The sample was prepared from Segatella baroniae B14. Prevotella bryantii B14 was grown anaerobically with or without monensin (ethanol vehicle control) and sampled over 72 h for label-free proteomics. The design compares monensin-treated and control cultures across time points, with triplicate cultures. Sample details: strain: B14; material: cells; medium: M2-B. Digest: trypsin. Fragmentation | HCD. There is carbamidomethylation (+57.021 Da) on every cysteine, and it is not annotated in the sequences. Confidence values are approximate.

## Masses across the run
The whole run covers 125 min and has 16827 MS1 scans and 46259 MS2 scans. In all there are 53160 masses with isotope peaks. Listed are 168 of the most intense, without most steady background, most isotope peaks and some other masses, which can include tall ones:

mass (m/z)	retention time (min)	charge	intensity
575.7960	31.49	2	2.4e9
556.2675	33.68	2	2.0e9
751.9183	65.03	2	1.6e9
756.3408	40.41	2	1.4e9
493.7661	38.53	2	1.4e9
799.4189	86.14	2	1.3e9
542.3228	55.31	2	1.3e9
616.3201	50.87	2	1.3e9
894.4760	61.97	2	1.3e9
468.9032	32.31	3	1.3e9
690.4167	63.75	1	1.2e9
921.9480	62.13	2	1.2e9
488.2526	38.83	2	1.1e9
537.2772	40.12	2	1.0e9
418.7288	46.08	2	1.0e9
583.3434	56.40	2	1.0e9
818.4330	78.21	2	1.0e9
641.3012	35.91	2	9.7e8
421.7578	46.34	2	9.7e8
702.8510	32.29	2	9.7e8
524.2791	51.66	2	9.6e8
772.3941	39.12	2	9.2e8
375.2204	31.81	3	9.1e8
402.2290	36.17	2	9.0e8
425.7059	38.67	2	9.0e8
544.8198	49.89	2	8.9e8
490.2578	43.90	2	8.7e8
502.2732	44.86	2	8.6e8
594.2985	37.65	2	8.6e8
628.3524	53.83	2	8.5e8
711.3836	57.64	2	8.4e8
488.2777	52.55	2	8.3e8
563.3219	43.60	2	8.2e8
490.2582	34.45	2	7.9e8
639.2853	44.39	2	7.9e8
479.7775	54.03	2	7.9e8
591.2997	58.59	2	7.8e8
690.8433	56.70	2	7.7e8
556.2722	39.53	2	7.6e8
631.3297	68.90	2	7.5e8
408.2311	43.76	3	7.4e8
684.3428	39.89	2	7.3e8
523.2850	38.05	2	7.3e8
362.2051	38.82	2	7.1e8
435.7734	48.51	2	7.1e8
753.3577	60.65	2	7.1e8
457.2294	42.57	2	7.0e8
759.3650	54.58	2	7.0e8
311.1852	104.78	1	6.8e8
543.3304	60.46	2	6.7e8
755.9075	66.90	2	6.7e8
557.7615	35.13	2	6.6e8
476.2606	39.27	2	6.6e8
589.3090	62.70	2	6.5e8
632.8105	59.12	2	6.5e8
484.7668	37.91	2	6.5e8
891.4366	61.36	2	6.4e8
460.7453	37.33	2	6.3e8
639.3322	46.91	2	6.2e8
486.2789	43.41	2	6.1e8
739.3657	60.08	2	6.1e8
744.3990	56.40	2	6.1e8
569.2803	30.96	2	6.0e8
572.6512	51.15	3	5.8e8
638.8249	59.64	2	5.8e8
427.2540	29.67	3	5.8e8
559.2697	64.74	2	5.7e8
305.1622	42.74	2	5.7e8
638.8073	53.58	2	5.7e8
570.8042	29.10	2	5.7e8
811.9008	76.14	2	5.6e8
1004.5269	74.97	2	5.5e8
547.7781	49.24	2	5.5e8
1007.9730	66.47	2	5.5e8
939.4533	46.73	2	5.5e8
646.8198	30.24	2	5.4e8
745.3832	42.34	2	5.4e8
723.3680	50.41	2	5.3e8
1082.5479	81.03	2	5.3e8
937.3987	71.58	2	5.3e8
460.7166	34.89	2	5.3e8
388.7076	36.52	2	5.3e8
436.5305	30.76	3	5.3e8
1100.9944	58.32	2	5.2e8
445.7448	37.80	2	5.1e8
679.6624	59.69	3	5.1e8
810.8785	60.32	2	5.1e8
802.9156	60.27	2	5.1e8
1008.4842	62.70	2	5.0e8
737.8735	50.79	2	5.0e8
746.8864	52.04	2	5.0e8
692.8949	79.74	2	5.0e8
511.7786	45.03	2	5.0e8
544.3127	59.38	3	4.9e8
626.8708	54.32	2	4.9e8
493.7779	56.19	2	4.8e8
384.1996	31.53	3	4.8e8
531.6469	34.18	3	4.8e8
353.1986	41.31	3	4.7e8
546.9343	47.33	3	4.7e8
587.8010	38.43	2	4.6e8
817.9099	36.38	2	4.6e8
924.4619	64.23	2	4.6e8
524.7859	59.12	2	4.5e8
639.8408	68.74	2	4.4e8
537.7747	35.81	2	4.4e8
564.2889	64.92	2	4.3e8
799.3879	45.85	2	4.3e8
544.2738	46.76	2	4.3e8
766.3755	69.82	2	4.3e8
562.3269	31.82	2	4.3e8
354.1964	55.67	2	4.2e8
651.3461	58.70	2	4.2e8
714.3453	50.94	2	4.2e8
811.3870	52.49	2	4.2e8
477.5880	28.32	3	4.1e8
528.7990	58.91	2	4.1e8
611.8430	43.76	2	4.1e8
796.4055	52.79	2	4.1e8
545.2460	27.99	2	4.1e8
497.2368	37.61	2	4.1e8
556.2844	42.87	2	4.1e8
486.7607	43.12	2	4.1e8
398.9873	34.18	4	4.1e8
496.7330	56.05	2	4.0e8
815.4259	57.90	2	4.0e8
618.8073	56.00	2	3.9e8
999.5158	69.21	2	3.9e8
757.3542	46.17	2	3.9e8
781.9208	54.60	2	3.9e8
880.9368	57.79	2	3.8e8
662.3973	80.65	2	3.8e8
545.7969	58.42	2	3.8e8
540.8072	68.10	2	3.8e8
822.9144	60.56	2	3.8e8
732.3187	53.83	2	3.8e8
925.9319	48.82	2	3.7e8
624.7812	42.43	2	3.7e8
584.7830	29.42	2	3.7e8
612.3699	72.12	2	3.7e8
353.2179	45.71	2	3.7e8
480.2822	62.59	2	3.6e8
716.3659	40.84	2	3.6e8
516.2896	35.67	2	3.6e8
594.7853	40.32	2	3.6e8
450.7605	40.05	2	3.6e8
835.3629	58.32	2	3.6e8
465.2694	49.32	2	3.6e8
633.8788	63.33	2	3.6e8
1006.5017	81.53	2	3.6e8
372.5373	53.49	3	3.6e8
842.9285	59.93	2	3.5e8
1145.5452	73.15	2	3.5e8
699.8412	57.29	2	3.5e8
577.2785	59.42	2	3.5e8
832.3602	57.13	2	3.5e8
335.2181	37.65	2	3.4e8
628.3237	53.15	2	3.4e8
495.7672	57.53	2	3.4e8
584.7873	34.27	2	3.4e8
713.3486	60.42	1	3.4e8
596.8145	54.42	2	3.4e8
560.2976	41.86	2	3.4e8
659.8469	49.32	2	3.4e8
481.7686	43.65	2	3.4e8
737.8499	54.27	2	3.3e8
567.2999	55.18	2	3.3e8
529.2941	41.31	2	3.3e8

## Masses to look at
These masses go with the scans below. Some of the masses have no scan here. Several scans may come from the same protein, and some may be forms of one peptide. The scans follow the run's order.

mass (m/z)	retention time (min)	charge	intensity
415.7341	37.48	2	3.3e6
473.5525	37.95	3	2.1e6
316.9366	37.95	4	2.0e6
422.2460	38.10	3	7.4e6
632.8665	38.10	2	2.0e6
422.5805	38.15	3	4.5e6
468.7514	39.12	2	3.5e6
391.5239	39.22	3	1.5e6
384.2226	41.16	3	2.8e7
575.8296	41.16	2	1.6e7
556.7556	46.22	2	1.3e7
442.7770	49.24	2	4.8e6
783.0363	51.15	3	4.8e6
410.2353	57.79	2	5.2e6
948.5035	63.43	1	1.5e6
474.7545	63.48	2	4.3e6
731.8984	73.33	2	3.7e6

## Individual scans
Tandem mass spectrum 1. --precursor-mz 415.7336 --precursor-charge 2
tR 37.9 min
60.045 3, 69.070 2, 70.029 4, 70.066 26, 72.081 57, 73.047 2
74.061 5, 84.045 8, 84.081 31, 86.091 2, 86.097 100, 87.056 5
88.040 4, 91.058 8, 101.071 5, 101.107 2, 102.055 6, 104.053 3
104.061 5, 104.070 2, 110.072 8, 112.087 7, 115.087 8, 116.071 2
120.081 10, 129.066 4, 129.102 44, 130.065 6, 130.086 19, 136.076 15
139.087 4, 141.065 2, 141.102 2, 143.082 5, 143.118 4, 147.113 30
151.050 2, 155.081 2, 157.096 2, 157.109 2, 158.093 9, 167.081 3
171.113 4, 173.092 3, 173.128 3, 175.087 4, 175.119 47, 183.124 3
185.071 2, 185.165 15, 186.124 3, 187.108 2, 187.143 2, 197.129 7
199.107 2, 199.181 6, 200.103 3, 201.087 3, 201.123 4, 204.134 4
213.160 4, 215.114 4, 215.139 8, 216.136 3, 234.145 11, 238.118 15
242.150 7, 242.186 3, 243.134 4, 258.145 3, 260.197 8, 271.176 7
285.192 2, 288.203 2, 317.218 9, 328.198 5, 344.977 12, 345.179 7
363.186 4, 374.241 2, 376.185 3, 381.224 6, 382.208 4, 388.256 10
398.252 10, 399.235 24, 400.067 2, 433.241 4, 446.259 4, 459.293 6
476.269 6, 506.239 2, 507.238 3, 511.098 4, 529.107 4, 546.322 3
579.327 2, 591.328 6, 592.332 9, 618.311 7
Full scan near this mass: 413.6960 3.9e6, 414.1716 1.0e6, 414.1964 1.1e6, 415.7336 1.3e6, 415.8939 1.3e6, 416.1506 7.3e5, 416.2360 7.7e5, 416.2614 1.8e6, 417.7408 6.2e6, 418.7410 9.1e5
Candidate: EIAAEIGK
Estimated probability: 65%
Not ruled out: other (35%)
Protein: Winged helix-turn-helix DNA-binding (PBR_0688, D8DYE8, Segatella baroniae), if the peptide is right
Fragment annotation: 147.113 (y1 +K), 204.134 (y2 +G), 317.218 (y3 +I), 446.259 (y4 +E), 243.134 (b2 +EI), 129.102 (y1-H2O), 130.086 (y1-NH3), 186.124 (y2-H2O), 187.108 (y2-NH3), 102.055 (a1), 215.139 (a2), 84.045 (immonium E-H2O), 84.081 (immonium K-NH3), 86.097 (immonium L/I), 101.107 (immonium K)

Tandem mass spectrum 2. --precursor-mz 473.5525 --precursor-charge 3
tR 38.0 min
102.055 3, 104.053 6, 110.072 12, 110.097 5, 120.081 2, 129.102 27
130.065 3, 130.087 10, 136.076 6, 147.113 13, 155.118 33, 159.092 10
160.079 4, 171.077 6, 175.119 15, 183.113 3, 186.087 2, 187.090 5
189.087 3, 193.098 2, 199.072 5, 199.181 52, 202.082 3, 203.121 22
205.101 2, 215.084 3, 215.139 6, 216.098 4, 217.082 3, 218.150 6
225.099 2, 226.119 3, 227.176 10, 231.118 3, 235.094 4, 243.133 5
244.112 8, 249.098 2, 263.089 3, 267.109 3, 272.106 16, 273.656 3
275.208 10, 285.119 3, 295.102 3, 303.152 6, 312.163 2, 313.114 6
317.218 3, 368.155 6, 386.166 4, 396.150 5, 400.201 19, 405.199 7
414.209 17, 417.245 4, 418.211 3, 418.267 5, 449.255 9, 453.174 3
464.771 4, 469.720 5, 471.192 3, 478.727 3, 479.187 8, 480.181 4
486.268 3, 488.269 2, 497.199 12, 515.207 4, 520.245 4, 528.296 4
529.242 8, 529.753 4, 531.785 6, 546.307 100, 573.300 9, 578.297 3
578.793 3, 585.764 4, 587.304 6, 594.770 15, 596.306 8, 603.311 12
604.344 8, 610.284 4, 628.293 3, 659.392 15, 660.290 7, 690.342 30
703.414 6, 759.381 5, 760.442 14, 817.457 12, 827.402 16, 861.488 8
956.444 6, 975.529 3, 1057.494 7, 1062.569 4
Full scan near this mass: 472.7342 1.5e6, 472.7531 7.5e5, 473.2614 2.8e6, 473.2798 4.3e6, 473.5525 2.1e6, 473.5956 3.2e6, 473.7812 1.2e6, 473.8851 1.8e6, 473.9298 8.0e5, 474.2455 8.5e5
Candidate: VMMTEHSGELER
Estimated probability: 99%
Protein: Putative Hemerythrin HHE cation binding domain subfamily protein (PBR_0956, D8DU00, Segatella baroniae)
Fragment annotation: 175.119 (y1 +R), 417.245 (y3 +LE), 603.311 (y5 +GE), 690.342 (y6 +S), 827.402 (y7 +H), 414.209 (y7 2+), 956.444 (y8 +E), 478.727 (y8 2+), 1057.494 (y9 +T), 594.770 (y10 2+ +M), 660.290 (y11 2+ +M), 231.118 (b2 +VM), 405.199 (y7-H2O 2+), 469.720 (y8-H2O 2+), 520.245 (y9-H2O 2+), 585.764 (y10-H2O 2+), 203.121 (a2), 368.155 (int. TEH), 102.055 (immonium E), 104.053 (immonium M), 110.072 (immonium H)
Looks chimeric with: KNVWTVAK, charge 2, m/z 473.28; its peaks: 147.113 (y1), 218.150 (y2), 317.218 (y3), 418.267 (y4), 528.296 (b4), 604.344 (y5), 703.414 (y6), 817.457 (y7)

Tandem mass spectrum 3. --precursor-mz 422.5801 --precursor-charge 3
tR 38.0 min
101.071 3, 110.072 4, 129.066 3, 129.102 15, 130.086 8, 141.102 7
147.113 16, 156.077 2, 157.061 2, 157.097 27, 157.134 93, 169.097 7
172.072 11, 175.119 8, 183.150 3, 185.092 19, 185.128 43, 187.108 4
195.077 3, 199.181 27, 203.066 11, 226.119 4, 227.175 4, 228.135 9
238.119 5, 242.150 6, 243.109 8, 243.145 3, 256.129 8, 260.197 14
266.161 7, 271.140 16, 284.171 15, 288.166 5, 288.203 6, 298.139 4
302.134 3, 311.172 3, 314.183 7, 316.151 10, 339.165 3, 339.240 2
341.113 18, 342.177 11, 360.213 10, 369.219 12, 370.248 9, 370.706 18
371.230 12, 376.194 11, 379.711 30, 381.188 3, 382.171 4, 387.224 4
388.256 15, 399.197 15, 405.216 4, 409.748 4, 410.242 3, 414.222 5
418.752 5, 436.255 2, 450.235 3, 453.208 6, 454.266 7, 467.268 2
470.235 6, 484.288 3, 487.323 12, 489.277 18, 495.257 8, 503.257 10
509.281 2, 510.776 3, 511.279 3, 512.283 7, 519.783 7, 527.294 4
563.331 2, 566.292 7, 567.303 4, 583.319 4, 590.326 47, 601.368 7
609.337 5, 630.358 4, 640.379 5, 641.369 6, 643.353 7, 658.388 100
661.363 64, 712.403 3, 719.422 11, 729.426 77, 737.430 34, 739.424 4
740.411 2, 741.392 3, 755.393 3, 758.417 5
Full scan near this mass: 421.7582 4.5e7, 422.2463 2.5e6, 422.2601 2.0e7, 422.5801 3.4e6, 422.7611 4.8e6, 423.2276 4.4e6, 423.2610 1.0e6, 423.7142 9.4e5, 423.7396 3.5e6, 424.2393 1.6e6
Candidate: IISDVPLKDHK picked at isotope +1
Estimated probability: 99%
Protein: adenosylhomocysteine nucleosidase (mtnN, D8DVQ8, Segatella baroniae)
Fragment annotation: 147.113 (y1 +K), 284.171 (y2 +H), 399.197 (y3 +D), 527.294 (y4 +K), 640.379 (y5 +L), 737.430 (y6 +P), 369.219 (y6 2+), 418.752 (y7 2+ +V), 519.783 (y9 2+ +SD), 227.175 (b2 +II), 129.102 (y1-H2O), 130.086 (y1-NH3), 266.161 (y2-H2O), 381.188 (y3-H2O), 382.171 (y3-NH3), 509.281 (y4-H2O), 719.422 (y6-H2O), 360.213 (y6-H2O 2+), 409.748 (y7-H2O 2+), 410.242 (y7-NH3 2+), 510.776 (y9-H2O 2+), 199.181 (a2), 110.072 (immonium H), 511.279 (y9-H2O 2+ M+1)

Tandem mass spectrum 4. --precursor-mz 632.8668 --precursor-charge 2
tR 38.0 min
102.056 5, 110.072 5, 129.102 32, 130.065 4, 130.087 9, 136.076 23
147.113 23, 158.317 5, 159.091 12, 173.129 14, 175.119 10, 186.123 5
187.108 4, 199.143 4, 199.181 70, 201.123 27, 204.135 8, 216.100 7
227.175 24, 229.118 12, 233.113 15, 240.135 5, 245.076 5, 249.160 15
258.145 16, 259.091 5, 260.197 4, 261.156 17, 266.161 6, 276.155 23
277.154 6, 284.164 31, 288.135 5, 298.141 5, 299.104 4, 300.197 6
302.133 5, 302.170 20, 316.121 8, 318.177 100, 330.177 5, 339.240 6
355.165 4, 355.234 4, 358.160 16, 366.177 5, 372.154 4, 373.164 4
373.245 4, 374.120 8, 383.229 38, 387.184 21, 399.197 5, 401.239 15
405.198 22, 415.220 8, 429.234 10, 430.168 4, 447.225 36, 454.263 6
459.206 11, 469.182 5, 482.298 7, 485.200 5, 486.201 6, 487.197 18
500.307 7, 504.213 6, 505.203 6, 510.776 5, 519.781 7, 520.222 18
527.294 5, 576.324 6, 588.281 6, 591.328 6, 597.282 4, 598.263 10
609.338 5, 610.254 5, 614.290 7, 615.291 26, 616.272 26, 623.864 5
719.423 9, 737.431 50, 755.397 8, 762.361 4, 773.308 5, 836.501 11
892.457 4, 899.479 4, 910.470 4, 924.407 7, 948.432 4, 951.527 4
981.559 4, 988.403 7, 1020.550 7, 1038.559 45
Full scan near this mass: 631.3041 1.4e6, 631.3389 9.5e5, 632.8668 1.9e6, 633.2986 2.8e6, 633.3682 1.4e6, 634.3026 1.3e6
Candidate: IISDVPLKDHK
Estimated probability: 99%
Protein: adenosylhomocysteine nucleosidase (mtnN, D8DVQ8, Segatella baroniae)
Fragment annotation: 147.113 (y1 +K), 399.197 (y3 +DH), 527.294 (y4 +K), 737.431 (y6 +PL), 836.501 (y7 +V), 951.527 (y8 +D), 1038.559 (y9 +S), 519.781 (y9 2+), 576.324 (y10 2+ +I), 227.175 (b2 +II), 429.234 (b4 +SD), 981.559 (b9), 129.102 (y1-H2O), 130.087 (y1-NH3), 266.161 (y2-H2O), 719.423 (y6-H2O), 1020.550 (y9-H2O), 510.776 (y9-H2O 2+), 199.181 (a2), 401.239 (a4), 623.864 (p-H2O 2+), 302.133 (int. SDV), 339.240 (int. PLK), 415.220 (int. ISDV), 454.263 (int. PLKD), 591.328 (int. PLKDH), 110.072 (immonium H)

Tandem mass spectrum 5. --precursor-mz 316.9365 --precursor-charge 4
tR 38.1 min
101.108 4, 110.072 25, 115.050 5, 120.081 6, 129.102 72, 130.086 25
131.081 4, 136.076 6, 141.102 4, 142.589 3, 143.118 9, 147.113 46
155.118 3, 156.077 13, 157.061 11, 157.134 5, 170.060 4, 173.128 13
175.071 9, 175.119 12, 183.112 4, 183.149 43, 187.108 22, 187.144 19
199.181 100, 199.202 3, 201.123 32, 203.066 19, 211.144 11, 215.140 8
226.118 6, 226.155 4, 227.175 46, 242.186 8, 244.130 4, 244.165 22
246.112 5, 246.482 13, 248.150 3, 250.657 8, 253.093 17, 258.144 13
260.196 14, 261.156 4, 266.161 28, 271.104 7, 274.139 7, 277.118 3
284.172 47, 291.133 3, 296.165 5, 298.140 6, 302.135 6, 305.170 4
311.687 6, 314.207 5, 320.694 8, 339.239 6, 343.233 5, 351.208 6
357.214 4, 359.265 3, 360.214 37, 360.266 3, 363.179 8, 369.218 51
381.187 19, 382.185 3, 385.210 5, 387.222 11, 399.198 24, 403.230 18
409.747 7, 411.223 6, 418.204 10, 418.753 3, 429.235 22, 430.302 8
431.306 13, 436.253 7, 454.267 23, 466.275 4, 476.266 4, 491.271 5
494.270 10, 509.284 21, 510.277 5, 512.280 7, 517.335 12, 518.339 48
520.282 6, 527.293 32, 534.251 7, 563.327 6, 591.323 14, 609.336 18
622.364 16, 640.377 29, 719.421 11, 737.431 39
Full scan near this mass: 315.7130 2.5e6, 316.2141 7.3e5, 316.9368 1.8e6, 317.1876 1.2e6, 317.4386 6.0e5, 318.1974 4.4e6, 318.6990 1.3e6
The same neutral mass as scan 4, at another charge and at about the same time. Shared peaks include scan 4's b2, b4, y1, y3, y4 and y6.
Candidate: IISDVPLKDHK
Estimated probability: 99%
Protein: adenosylhomocysteine nucleosidase (mtnN, D8DVQ8, Segatella baroniae)
Fragment annotation: 147.113 (y1 +K), 284.172 (y2 +H), 142.589 (y2 2+), 399.198 (y3 +D), 527.293 (y4 +K), 640.377 (y5 +L), 320.694 (y5 2+), 737.431 (y6 +P), 369.218 (y6 2+), 246.482 (y6 3+), 418.753 (y7 2+ +V), 476.266 (y8 2+ +D), 227.175 (b2 +II), 314.207 (b3 +S), 429.235 (b4 +D), 129.102 (y1-H2O), 130.086 (y1-NH3), 266.161 (y2-H2O), 381.187 (y3-H2O), 509.284 (y4-H2O), 622.364 (y5-H2O), 311.687 (y5-H2O 2+), 719.421 (y6-H2O), 360.214 (y6-H2O 2+), 409.747 (y7-H2O 2+), 411.223 (b4-H2O), 199.181 (a2), 173.128 (int. IS-CO), 175.071 (int. SD-CO), 183.112 (int. IS-H2O), 183.149 (int. PL-CO), 201.123 (int. IS), 203.066 (int. SD), 211.144 (int. PL), 242.186 (int. LK), 244.130 (int. KD), 253.093 (int. DH), 302.135 (int. SDV), 339.239 (int. PLK), 357.214 (int. LKD), 454.267 (int. PLKD), 494.270 (int. LKDH), 591.323 (int. PLKDH), 101.108 (immonium K), 110.072 (immonium H)

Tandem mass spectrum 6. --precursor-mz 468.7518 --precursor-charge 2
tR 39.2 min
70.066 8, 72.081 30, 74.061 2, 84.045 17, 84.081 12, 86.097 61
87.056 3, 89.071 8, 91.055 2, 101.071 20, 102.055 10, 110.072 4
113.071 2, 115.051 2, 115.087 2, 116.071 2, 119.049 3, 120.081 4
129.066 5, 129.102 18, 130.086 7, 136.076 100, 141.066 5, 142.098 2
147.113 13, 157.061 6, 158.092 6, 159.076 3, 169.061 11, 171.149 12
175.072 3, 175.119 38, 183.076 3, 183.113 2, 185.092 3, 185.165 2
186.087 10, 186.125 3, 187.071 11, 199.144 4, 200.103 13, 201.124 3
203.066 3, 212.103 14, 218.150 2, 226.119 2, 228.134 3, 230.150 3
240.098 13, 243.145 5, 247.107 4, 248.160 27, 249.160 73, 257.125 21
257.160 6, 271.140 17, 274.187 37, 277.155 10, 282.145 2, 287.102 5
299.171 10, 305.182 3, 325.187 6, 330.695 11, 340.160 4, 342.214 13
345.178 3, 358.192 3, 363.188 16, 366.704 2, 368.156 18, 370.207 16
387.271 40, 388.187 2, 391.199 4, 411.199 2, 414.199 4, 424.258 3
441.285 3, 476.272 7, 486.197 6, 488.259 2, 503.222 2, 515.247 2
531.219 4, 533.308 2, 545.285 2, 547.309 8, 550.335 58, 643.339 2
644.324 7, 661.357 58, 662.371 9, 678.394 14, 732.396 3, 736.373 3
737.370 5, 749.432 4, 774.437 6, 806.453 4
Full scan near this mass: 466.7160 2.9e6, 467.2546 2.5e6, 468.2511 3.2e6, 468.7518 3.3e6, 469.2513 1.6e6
Candidate: EGAQYIVR picked at isotope +1
Estimated probability: 99%
Protein: Phosphopantetheine adenylyltransferase (coaD, D8DXL9, Segatella baroniae)
Fragment annotation: 175.119 (y1 +R), 274.187 (y2 +V), 387.271 (y3 +I), 550.335 (y4 +Y), 678.394 (y5 +Q), 749.432 (y6 +A), 806.453 (y7 +G), 187.071 (b2 +EG), 158.092 (y1-NH3), 257.160 (y2-NH3), 533.308 (y4-NH3), 366.704 (y6-NH3 2+), 169.061 (b2-H2O), 240.098 (b3-H2O), 368.156 (b4-H2O), 531.219 (b5-H2O), 102.055 (a1), 159.076 (a2), 129.066 (int. GA), 200.103 (int. AQ), 249.160 (int. YI-CO), 257.125 (int. GAQ), 277.155 (int. YI), 72.081 (immonium V), 84.045 (immonium E-H2O), 86.097 (immonium L/I), 101.071 (immonium Q), 136.076 (immonium Y)

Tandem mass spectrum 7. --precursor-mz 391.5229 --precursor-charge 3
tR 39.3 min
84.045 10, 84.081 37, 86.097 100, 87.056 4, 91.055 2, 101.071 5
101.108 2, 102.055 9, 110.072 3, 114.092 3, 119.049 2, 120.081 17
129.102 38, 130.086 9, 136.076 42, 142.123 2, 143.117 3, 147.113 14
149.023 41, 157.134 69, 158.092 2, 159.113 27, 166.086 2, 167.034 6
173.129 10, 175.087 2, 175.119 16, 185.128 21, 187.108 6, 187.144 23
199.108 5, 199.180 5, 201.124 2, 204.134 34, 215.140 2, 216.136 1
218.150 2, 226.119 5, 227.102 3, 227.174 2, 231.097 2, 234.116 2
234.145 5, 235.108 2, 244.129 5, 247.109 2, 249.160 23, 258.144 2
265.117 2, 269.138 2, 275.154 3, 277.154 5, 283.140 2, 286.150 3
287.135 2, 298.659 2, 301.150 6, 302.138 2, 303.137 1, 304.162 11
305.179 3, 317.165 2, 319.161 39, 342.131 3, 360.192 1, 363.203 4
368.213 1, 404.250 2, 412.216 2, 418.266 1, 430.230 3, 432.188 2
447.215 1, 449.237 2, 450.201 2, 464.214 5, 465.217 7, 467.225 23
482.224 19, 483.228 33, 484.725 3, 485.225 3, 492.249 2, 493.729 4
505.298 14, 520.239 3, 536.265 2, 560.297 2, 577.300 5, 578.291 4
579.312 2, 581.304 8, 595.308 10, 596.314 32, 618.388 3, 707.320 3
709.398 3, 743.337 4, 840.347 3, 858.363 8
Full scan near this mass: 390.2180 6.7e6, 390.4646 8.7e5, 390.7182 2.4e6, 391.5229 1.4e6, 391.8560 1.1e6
Candidate: SVKDFEYER
Estimated probability: 99%
Protein: Phosphopantetheine adenylyltransferase (coaD, D8DXL9, Segatella baroniae)
Fragment annotation: 175.119 (y1 +R), 304.162 (y2 +E), 467.225 (y3 +Y), 234.116 (y3 2+), 743.337 (y5 +FE), 858.363 (y6 +D), 493.729 (y7 2+ +K), 187.108 (b2 +SV), 430.230 (b4 +KD), 577.300 (b5 +F), 158.092 (y1-NH3), 286.150 (y2-H2O), 287.135 (y2-NH3), 450.201 (y3-NH3), 840.347 (y6-H2O), 484.725 (y7-H2O 2+), 485.225 (y7-NH3 2+), 412.216 (b4-H2O), 159.113 (a2), 84.045 (immonium E-H2O), 84.081 (immonium K-NH3), 101.108 (immonium K), 102.055 (immonium E), 120.081 (immonium F), 136.076 (immonium Y)

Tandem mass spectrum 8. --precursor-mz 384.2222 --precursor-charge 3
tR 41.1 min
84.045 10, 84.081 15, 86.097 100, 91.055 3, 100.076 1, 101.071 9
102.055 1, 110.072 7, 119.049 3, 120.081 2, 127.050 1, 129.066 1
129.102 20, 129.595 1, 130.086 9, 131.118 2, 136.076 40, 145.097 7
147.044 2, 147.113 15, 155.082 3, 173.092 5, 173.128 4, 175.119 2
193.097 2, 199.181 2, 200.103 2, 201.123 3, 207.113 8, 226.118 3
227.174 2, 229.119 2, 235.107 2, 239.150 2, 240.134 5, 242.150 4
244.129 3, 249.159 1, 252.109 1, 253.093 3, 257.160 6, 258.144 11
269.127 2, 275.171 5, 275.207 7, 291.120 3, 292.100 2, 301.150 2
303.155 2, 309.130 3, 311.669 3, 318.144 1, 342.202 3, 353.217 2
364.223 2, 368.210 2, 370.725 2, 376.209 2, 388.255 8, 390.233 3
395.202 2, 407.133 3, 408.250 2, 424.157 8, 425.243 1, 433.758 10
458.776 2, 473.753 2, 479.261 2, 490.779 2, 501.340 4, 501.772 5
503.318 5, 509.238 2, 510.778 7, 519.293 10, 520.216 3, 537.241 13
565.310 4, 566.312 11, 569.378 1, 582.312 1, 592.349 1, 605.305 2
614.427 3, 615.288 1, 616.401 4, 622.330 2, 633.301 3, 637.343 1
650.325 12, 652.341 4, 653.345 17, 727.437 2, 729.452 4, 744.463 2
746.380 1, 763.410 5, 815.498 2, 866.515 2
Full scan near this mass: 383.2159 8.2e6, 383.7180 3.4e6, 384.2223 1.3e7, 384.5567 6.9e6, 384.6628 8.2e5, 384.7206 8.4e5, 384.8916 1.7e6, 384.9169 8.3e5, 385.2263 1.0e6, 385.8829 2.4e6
Candidate: IGNHDIILQK
Estimated probability: 99%
Protein: adenosylhomocysteine nucleosidase (mtnN, D8DVQ8, Segatella baroniae)
Fragment annotation: 147.113 (y1 +K), 275.171 (y2 +Q), 388.255 (y3 +L), 501.340 (y4 +I), 614.427 (y5 +I), 729.452 (y6 +D), 866.515 (y7 +H), 433.758 (y7 2+), 490.779 (y8 2+ +N), 519.293 (y9 2+ +G), 537.241 (b5), 269.127 (b5 2+), 650.325 (b6 +I), 763.410 (b7 +I), 129.102 (y1-H2O), 130.086 (y1-NH3), 258.144 (y2-NH3), 425.243 (y7-NH3 2+), 510.778 (y9-NH3 2+), 520.216 (b5-NH3), 633.301 (b6-NH3), 746.380 (b7-NH3), 257.160 (a3), 622.330 (a6), 199.181 (int. II-CO), 201.123 (int. DI-CO), 227.174 (int. II), 229.119 (int. DI), 242.150 (int. LQ), 252.109 (int. NH), 253.093 (int. HD), 309.130 (int. GNH), 342.202 (int. DII), 424.157 (int. GNHD), 479.261 (int. HDII), 84.045 (immonium Q-NH3), 84.081 (immonium K-NH3), 86.097 (immonium L/I), 101.071 (immonium Q), 110.072 (immonium H)

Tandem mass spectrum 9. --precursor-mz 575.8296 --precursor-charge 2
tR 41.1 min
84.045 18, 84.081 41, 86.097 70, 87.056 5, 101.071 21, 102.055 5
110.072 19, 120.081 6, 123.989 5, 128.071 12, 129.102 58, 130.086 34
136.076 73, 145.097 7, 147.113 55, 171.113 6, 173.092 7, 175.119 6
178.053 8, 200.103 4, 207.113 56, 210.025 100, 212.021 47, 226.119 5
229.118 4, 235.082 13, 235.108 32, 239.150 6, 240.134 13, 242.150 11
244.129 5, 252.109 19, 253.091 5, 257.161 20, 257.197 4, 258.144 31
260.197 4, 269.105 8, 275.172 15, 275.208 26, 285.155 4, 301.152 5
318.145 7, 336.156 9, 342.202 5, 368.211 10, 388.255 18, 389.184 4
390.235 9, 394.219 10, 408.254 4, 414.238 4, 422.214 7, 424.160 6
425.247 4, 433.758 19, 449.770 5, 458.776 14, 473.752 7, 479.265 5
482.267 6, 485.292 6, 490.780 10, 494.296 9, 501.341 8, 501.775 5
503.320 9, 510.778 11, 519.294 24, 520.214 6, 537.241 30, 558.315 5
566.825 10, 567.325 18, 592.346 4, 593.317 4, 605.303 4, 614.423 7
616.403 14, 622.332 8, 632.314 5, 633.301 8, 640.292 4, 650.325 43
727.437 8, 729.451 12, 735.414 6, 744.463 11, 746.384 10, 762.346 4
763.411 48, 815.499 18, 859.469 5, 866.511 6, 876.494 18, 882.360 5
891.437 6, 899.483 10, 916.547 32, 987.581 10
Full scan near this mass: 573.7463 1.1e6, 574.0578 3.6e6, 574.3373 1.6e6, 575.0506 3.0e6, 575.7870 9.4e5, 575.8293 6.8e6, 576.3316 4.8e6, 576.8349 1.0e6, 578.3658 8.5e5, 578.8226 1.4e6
Same neutral mass as scan 8, in a different charge state and at about the same time. Recurring here: scan 8's y3, y4, y5, y6, y7, y7 2+, y8 2+ and y9 2+.
Candidate: IGNHDIILQK
Estimated probability: 99%
Protein: adenosylhomocysteine nucleosidase (mtnN, D8DVQ8, Segatella baroniae)
Fragment annotation: 147.113 (y1 +K), 275.172 (y2 +Q), 388.255 (y3 +L), 501.341 (y4 +I), 614.423 (y5 +I), 729.451 (y6 +D), 866.511 (y7 +H), 433.758 (y7 2+), 490.780 (y8 2+ +N), 519.294 (y9 2+ +G), 171.113 (b2 +IG), 285.155 (b3 +N), 422.214 (b4 +H), 537.241 (b5 +D), 650.325 (b6 +I), 763.411 (b7 +I), 876.494 (b8 +L), 129.102 (y1-H2O), 130.086 (y1-NH3), 258.144 (y2-NH3), 425.247 (y7-NH3 2+), 482.267 (y8-NH3 2+), 510.778 (y9-NH3 2+), 520.214 (b5-NH3), 632.314 (b6-H2O), 633.301 (b6-NH3), 746.384 (b7-NH3), 859.469 (b8-NH3), 257.161 (a3), 394.219 (a4), 622.332 (a6), 735.414 (a7), 566.825 (p-H2O 2+), 567.325 (p-NH3 2+), 342.202 (int. DII), 424.160 (int. GNHD), 84.045 (immonium Q-NH3), 84.081 (immonium K-NH3), 86.097 (immonium L/I), 87.056 (immonium N), 101.071 (immonium Q), 110.072 (immonium H)

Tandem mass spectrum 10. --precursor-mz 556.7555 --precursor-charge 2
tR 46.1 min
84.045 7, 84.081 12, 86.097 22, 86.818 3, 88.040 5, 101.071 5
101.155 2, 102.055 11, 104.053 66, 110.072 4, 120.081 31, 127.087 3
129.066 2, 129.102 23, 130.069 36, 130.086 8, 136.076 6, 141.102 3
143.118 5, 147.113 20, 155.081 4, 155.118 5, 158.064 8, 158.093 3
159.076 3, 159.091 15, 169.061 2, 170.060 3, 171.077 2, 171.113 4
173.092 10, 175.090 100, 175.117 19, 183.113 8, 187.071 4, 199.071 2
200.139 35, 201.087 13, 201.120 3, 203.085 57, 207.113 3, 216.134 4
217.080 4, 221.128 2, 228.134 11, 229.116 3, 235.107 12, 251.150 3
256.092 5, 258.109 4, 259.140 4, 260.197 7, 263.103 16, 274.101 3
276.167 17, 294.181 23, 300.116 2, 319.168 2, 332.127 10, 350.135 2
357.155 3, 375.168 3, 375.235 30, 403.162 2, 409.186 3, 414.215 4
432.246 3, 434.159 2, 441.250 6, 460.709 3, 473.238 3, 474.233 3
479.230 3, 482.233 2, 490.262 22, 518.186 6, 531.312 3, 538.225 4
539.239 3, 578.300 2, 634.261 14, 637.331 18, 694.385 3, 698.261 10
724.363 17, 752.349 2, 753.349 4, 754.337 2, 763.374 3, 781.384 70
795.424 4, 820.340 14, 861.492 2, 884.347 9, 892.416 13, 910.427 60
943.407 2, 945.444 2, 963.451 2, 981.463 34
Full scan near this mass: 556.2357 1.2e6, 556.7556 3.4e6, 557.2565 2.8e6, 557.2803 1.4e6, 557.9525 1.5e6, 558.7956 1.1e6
Candidate: MAEGSFDVTR
Estimated probability: 99%
Protein: adenosylhomocysteine nucleosidase (mtnN, D8DVQ8, Segatella baroniae)
Fragment annotation: 175.117 (y1 +R), 276.167 (y2 +T), 375.235 (y3 +V), 490.262 (y4 +D), 637.331 (y5 +F), 319.168 (y5 2+), 724.363 (y6 +S), 781.384 (y7 +G), 910.427 (y8 +E), 981.463 (y9 +A), 203.085 (b2 +MA), 332.127 (b3 +E), 158.093 (y1-NH3), 259.140 (y2-NH3), 473.238 (y4-NH3), 763.374 (y7-H2O), 892.416 (y8-H2O), 963.451 (y9-H2O), 482.233 (y9-H2O 2+), 175.090 (a2), 159.076 (int. EG-CO), 169.061 (int. EG-H2O), 173.092 (int. AE-CO), 187.071 (int. EG), 201.087 (int. AE), 207.113 (int. SF-CO), 235.107 (int. SF), 258.109 (int. AEG), 263.103 (int. FD), 350.135 (int. SFD), 84.045 (immonium E-H2O), 88.040 (immonium D), 102.055 (immonium E), 104.053 (immonium M), 120.081 (immonium F)

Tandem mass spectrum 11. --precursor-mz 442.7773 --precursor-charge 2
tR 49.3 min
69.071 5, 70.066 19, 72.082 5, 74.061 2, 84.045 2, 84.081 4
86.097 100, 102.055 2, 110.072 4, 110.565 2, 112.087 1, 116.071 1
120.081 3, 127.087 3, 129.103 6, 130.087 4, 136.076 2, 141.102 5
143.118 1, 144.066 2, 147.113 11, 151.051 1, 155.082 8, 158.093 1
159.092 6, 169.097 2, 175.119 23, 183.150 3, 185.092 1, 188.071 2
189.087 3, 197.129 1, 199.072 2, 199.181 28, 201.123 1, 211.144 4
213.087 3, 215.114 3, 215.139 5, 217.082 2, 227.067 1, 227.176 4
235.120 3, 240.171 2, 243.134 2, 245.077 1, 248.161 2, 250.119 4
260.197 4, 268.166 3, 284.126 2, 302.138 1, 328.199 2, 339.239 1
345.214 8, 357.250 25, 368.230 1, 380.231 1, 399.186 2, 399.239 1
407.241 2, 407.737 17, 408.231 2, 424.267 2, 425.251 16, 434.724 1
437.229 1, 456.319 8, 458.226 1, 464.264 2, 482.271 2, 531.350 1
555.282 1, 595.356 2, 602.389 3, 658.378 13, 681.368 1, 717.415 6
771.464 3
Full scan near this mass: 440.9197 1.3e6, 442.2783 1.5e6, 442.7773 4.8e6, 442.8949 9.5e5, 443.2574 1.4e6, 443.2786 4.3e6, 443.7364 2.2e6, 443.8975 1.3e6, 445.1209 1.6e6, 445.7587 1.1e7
Against scan 5, this peptide measures about 380.18 Da lighter. The peaks in common include scan 5's b2 and y1. Shifted by that mass: scan 5's y5 to 260.197 (y2 here), y6 to 357.250 (y3 here).
Candidate: IISDVPLK
Estimated probability: 95%
Protein: adenosylhomocysteine nucleosidase (mtnN, D8DVQ8, Segatella baroniae)
Fragment annotation: 147.113 (y1 +K), 260.197 (y2 +L), 357.250 (y3 +P), 456.319 (y4 +V), 658.378 (y6 +SD), 771.464 (y7 +I), 227.176 (b2 +II), 129.103 (y1-H2O), 130.087 (y1-NH3), 339.239 (y3-H2O), 199.181 (a2), 183.150 (int. PL-CO), 197.129 (int. VP), 201.123 (int. IS), 211.144 (int. PL), 302.138 (int. SDV), 399.186 (int. SDVP), 70.066 (immonium P), 72.082 (immonium V), 84.081 (immonium K-NH3), 86.097 (immonium L/I)
Looks chimeric with: APDASALLK, charge 2, m/z 443.26; its peaks: 169.097 (b2), 284.126 (b3), 531.350 (y5), 602.389 (y6), 717.415 (y7)

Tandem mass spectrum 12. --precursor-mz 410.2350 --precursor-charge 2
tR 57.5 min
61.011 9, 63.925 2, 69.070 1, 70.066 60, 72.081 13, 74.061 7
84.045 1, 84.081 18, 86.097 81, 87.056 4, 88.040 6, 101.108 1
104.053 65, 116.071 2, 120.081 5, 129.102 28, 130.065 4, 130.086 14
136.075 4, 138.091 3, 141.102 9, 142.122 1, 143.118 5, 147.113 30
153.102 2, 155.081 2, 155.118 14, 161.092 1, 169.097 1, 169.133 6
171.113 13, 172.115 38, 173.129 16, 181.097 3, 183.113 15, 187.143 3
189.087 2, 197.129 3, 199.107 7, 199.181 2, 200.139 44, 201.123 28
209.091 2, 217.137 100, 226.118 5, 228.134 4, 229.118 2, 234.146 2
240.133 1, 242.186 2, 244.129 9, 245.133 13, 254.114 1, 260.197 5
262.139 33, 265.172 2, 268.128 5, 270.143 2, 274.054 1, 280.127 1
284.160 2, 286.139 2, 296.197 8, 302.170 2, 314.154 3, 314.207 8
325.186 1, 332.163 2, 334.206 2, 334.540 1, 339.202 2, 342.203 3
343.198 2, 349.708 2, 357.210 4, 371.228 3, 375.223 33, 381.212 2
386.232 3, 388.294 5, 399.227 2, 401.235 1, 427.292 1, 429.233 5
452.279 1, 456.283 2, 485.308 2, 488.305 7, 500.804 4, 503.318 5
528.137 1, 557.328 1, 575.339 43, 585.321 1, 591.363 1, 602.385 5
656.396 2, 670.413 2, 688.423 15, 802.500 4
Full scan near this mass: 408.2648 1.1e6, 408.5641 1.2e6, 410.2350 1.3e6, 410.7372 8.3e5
Candidate: MLSILDK
Estimated probability: 99%
Protein: adenosylhomocysteine nucleosidase (mtnN, D8DVQ8, Segatella baroniae)
Fragment annotation: 147.113 (y1 +K), 262.139 (y2 +D), 375.223 (y3 +L), 488.305 (y4 +I), 575.339 (y5 +S), 688.423 (y6 +L), 245.133 (b2 +ML), 332.163 (b3 +S), 129.102 (y1-H2O), 130.086 (y1-NH3), 244.129 (y2-H2O), 357.210 (y3-H2O), 557.328 (y5-H2O), 670.413 (y6-H2O), 314.154 (b3-H2O), 217.137 (a2), 173.129 (int. LS-CO), 183.113 (int. LS-H2O), 201.123 (int. LS), 229.118 (int. LD), 296.197 (int. LSI-H2O), 314.207 (int. LSI), 342.203 (int. ILD), 427.292 (int. LSIL), 429.233 (int. SILD), 84.081 (immonium K-NH3), 86.097 (immonium L/I), 88.040 (immonium D), 101.108 (immonium K), 104.053 (immonium M)

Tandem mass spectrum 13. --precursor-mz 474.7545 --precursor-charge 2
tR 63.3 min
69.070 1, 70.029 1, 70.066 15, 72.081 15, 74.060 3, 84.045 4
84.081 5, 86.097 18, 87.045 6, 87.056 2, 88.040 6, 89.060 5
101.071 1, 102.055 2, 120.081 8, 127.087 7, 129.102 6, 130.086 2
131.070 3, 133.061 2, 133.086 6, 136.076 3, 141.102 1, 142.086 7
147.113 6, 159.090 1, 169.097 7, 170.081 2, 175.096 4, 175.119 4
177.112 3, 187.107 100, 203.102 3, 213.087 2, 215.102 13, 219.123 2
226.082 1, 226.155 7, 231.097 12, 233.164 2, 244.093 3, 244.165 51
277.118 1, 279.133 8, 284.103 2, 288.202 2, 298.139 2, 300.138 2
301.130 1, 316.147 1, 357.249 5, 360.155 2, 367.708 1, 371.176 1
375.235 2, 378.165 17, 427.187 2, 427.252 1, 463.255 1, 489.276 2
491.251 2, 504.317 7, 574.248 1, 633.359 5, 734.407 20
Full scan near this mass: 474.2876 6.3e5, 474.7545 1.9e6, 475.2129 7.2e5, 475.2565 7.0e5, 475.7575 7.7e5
Candidate: DVTEFLPK
Estimated probability: 99%
Protein: Phosphopantetheine adenylyltransferase (coaD, D8DXL9, Segatella baroniae)
Fragment annotation: 147.113 (y1 +K), 244.165 (y2 +P), 357.249 (y3 +L), 504.317 (y4 +F), 633.359 (y5 +E), 734.407 (y6 +T), 367.708 (y6 2+), 215.102 (b2 +DV), 316.147 (b3 +T), 129.102 (y1-H2O), 130.086 (y1-NH3), 226.155 (y2-H2O), 298.139 (b3-H2O), 574.248 (b5-H2O), 88.040 (a1), 187.107 (a2), 203.102 (int. TE-CO), 213.087 (int. TE-H2O), 231.097 (int. TE), 277.118 (int. EF), 360.155 (int. TEF-H2O), 378.165 (int. TEF), 491.251 (int. TEFL), 70.066 (immonium P), 72.081 (immonium V), 74.060 (immonium T), 84.045 (immonium E-H2O), 84.081 (immonium K-NH3), 86.097 (immonium L/I), 102.055 (immonium E), 120.081 (immonium F)

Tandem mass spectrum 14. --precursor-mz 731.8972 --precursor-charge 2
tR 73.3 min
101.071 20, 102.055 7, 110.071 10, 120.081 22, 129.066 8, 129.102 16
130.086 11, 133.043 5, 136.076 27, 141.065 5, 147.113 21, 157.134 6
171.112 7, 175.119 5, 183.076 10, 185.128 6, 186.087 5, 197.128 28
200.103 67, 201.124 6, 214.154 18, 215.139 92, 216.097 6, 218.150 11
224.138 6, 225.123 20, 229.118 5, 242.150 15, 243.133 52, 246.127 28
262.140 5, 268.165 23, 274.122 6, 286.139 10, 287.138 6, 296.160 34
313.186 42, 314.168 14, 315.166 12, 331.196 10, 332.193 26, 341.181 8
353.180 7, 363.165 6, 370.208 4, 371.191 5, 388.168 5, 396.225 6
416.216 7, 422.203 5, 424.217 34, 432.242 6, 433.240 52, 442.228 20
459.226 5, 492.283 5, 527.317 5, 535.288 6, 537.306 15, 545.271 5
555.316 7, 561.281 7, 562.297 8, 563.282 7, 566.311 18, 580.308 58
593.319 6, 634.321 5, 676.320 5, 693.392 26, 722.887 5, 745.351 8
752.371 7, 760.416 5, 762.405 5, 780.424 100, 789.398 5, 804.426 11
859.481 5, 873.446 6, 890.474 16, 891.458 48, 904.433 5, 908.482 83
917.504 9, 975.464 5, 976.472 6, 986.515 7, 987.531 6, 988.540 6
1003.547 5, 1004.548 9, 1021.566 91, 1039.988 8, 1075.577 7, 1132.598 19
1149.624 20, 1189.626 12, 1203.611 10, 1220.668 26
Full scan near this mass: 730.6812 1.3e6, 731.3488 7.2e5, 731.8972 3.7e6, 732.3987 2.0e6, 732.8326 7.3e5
Candidate: ELAQLQSLFTNAK
Estimated probability: 99%
Protein: adenosylhomocysteine nucleosidase (mtnN, D8DVQ8, Segatella baroniae)
Fragment annotation: 147.113 (y1 +K), 218.150 (y2 +A), 332.193 (y3 +N), 433.240 (y4 +T), 580.308 (y5 +F), 693.392 (y6 +L), 780.424 (y7 +S), 908.482 (y8 +Q), 1021.566 (y9 +L), 1149.624 (y10 +Q), 1220.668 (y11 +A), 243.133 (b2 +EL), 314.168 (b3 +A), 442.228 (b4 +Q), 555.316 (b5 +L), 129.102 (y1-H2O), 130.086 (y1-NH3), 201.124 (y2-NH3), 315.166 (y3-NH3), 416.216 (y4-NH3), 562.297 (y5-H2O), 563.282 (y5-NH3), 890.474 (y8-H2O), 891.458 (y8-NH3), 1003.547 (y9-H2O), 1004.548 (y9-NH3), 1132.598 (y10-NH3), 566.311 (y10-H2O 2+), 225.123 (b2-H2O), 296.160 (b3-H2O), 424.217 (b4-H2O), 537.306 (b5-H2O), 102.055 (a1), 215.139 (a2), 527.317 (a5), 722.887 (p-H2O 2+), 157.134 (int. LA-CO), 185.128 (int. LA), 186.087 (int. NA), 200.103 (int. AQ), 214.154 (int. QL-CO), 216.097 (int. QS), 242.150 (int. QL), 313.186 (int. LAQ), 363.165 (int. FTN), 370.208 (int. QLQ), 101.071 (immonium Q), 120.081 (immonium F)

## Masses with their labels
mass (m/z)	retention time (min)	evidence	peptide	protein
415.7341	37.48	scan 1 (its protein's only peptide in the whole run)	EIAAEIGK (uncertain)	Winged helix-turn-helix DNA-binding (D8DYE8), if the peptide is right (rests on one peptide)
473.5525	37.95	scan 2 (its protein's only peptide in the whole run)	VMMTEHSGELER	Putative Hemerythrin HHE cation binding domain subfamily protein (D8DU00) (rests on one peptide)
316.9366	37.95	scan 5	IISDVPLKDHK	mtnN
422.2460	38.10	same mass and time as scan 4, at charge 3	IISDVPLKDHK	mtnN
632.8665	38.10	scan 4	IISDVPLKDHK	mtnN
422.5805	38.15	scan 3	IISDVPLKDHK picked at isotope +1	mtnN
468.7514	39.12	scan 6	EGAQYIVR picked at isotope +1	coaD
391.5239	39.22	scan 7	SVKDFEYER	coaD
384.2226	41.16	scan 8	IGNHDIILQK	mtnN
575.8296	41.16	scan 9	IGNHDIILQK	mtnN
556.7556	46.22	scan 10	MAEGSFDVTR	mtnN
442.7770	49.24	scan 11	IISDVPLK	mtnN
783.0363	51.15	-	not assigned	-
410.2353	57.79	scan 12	MLSILDK	mtnN
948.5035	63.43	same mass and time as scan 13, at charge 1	DVTEFLPK	coaD
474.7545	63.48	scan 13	DVTEFLPK	coaD
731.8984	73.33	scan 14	ELAQLQSLFTNAK	mtnN

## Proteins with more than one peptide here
- Scans 3, 4, 5, 8, 9, 10, 11, 12 and 14: 6 peptides of adenosylhomocysteine nucleosidase (mtnN, D8DVQ8, Segatella baroniae). These scans cover residues 12-24, 38-47, 155-161, 191-201 and 212-221 of its 229 residues.
- Scans 6, 7 and 13: 3 peptides of Phosphopantetheine adenylyltransferase (coaD, D8DXL9, Segatella baroniae). These scans cover residues 81-88, 92-100 and 140-147 of its 149 residues.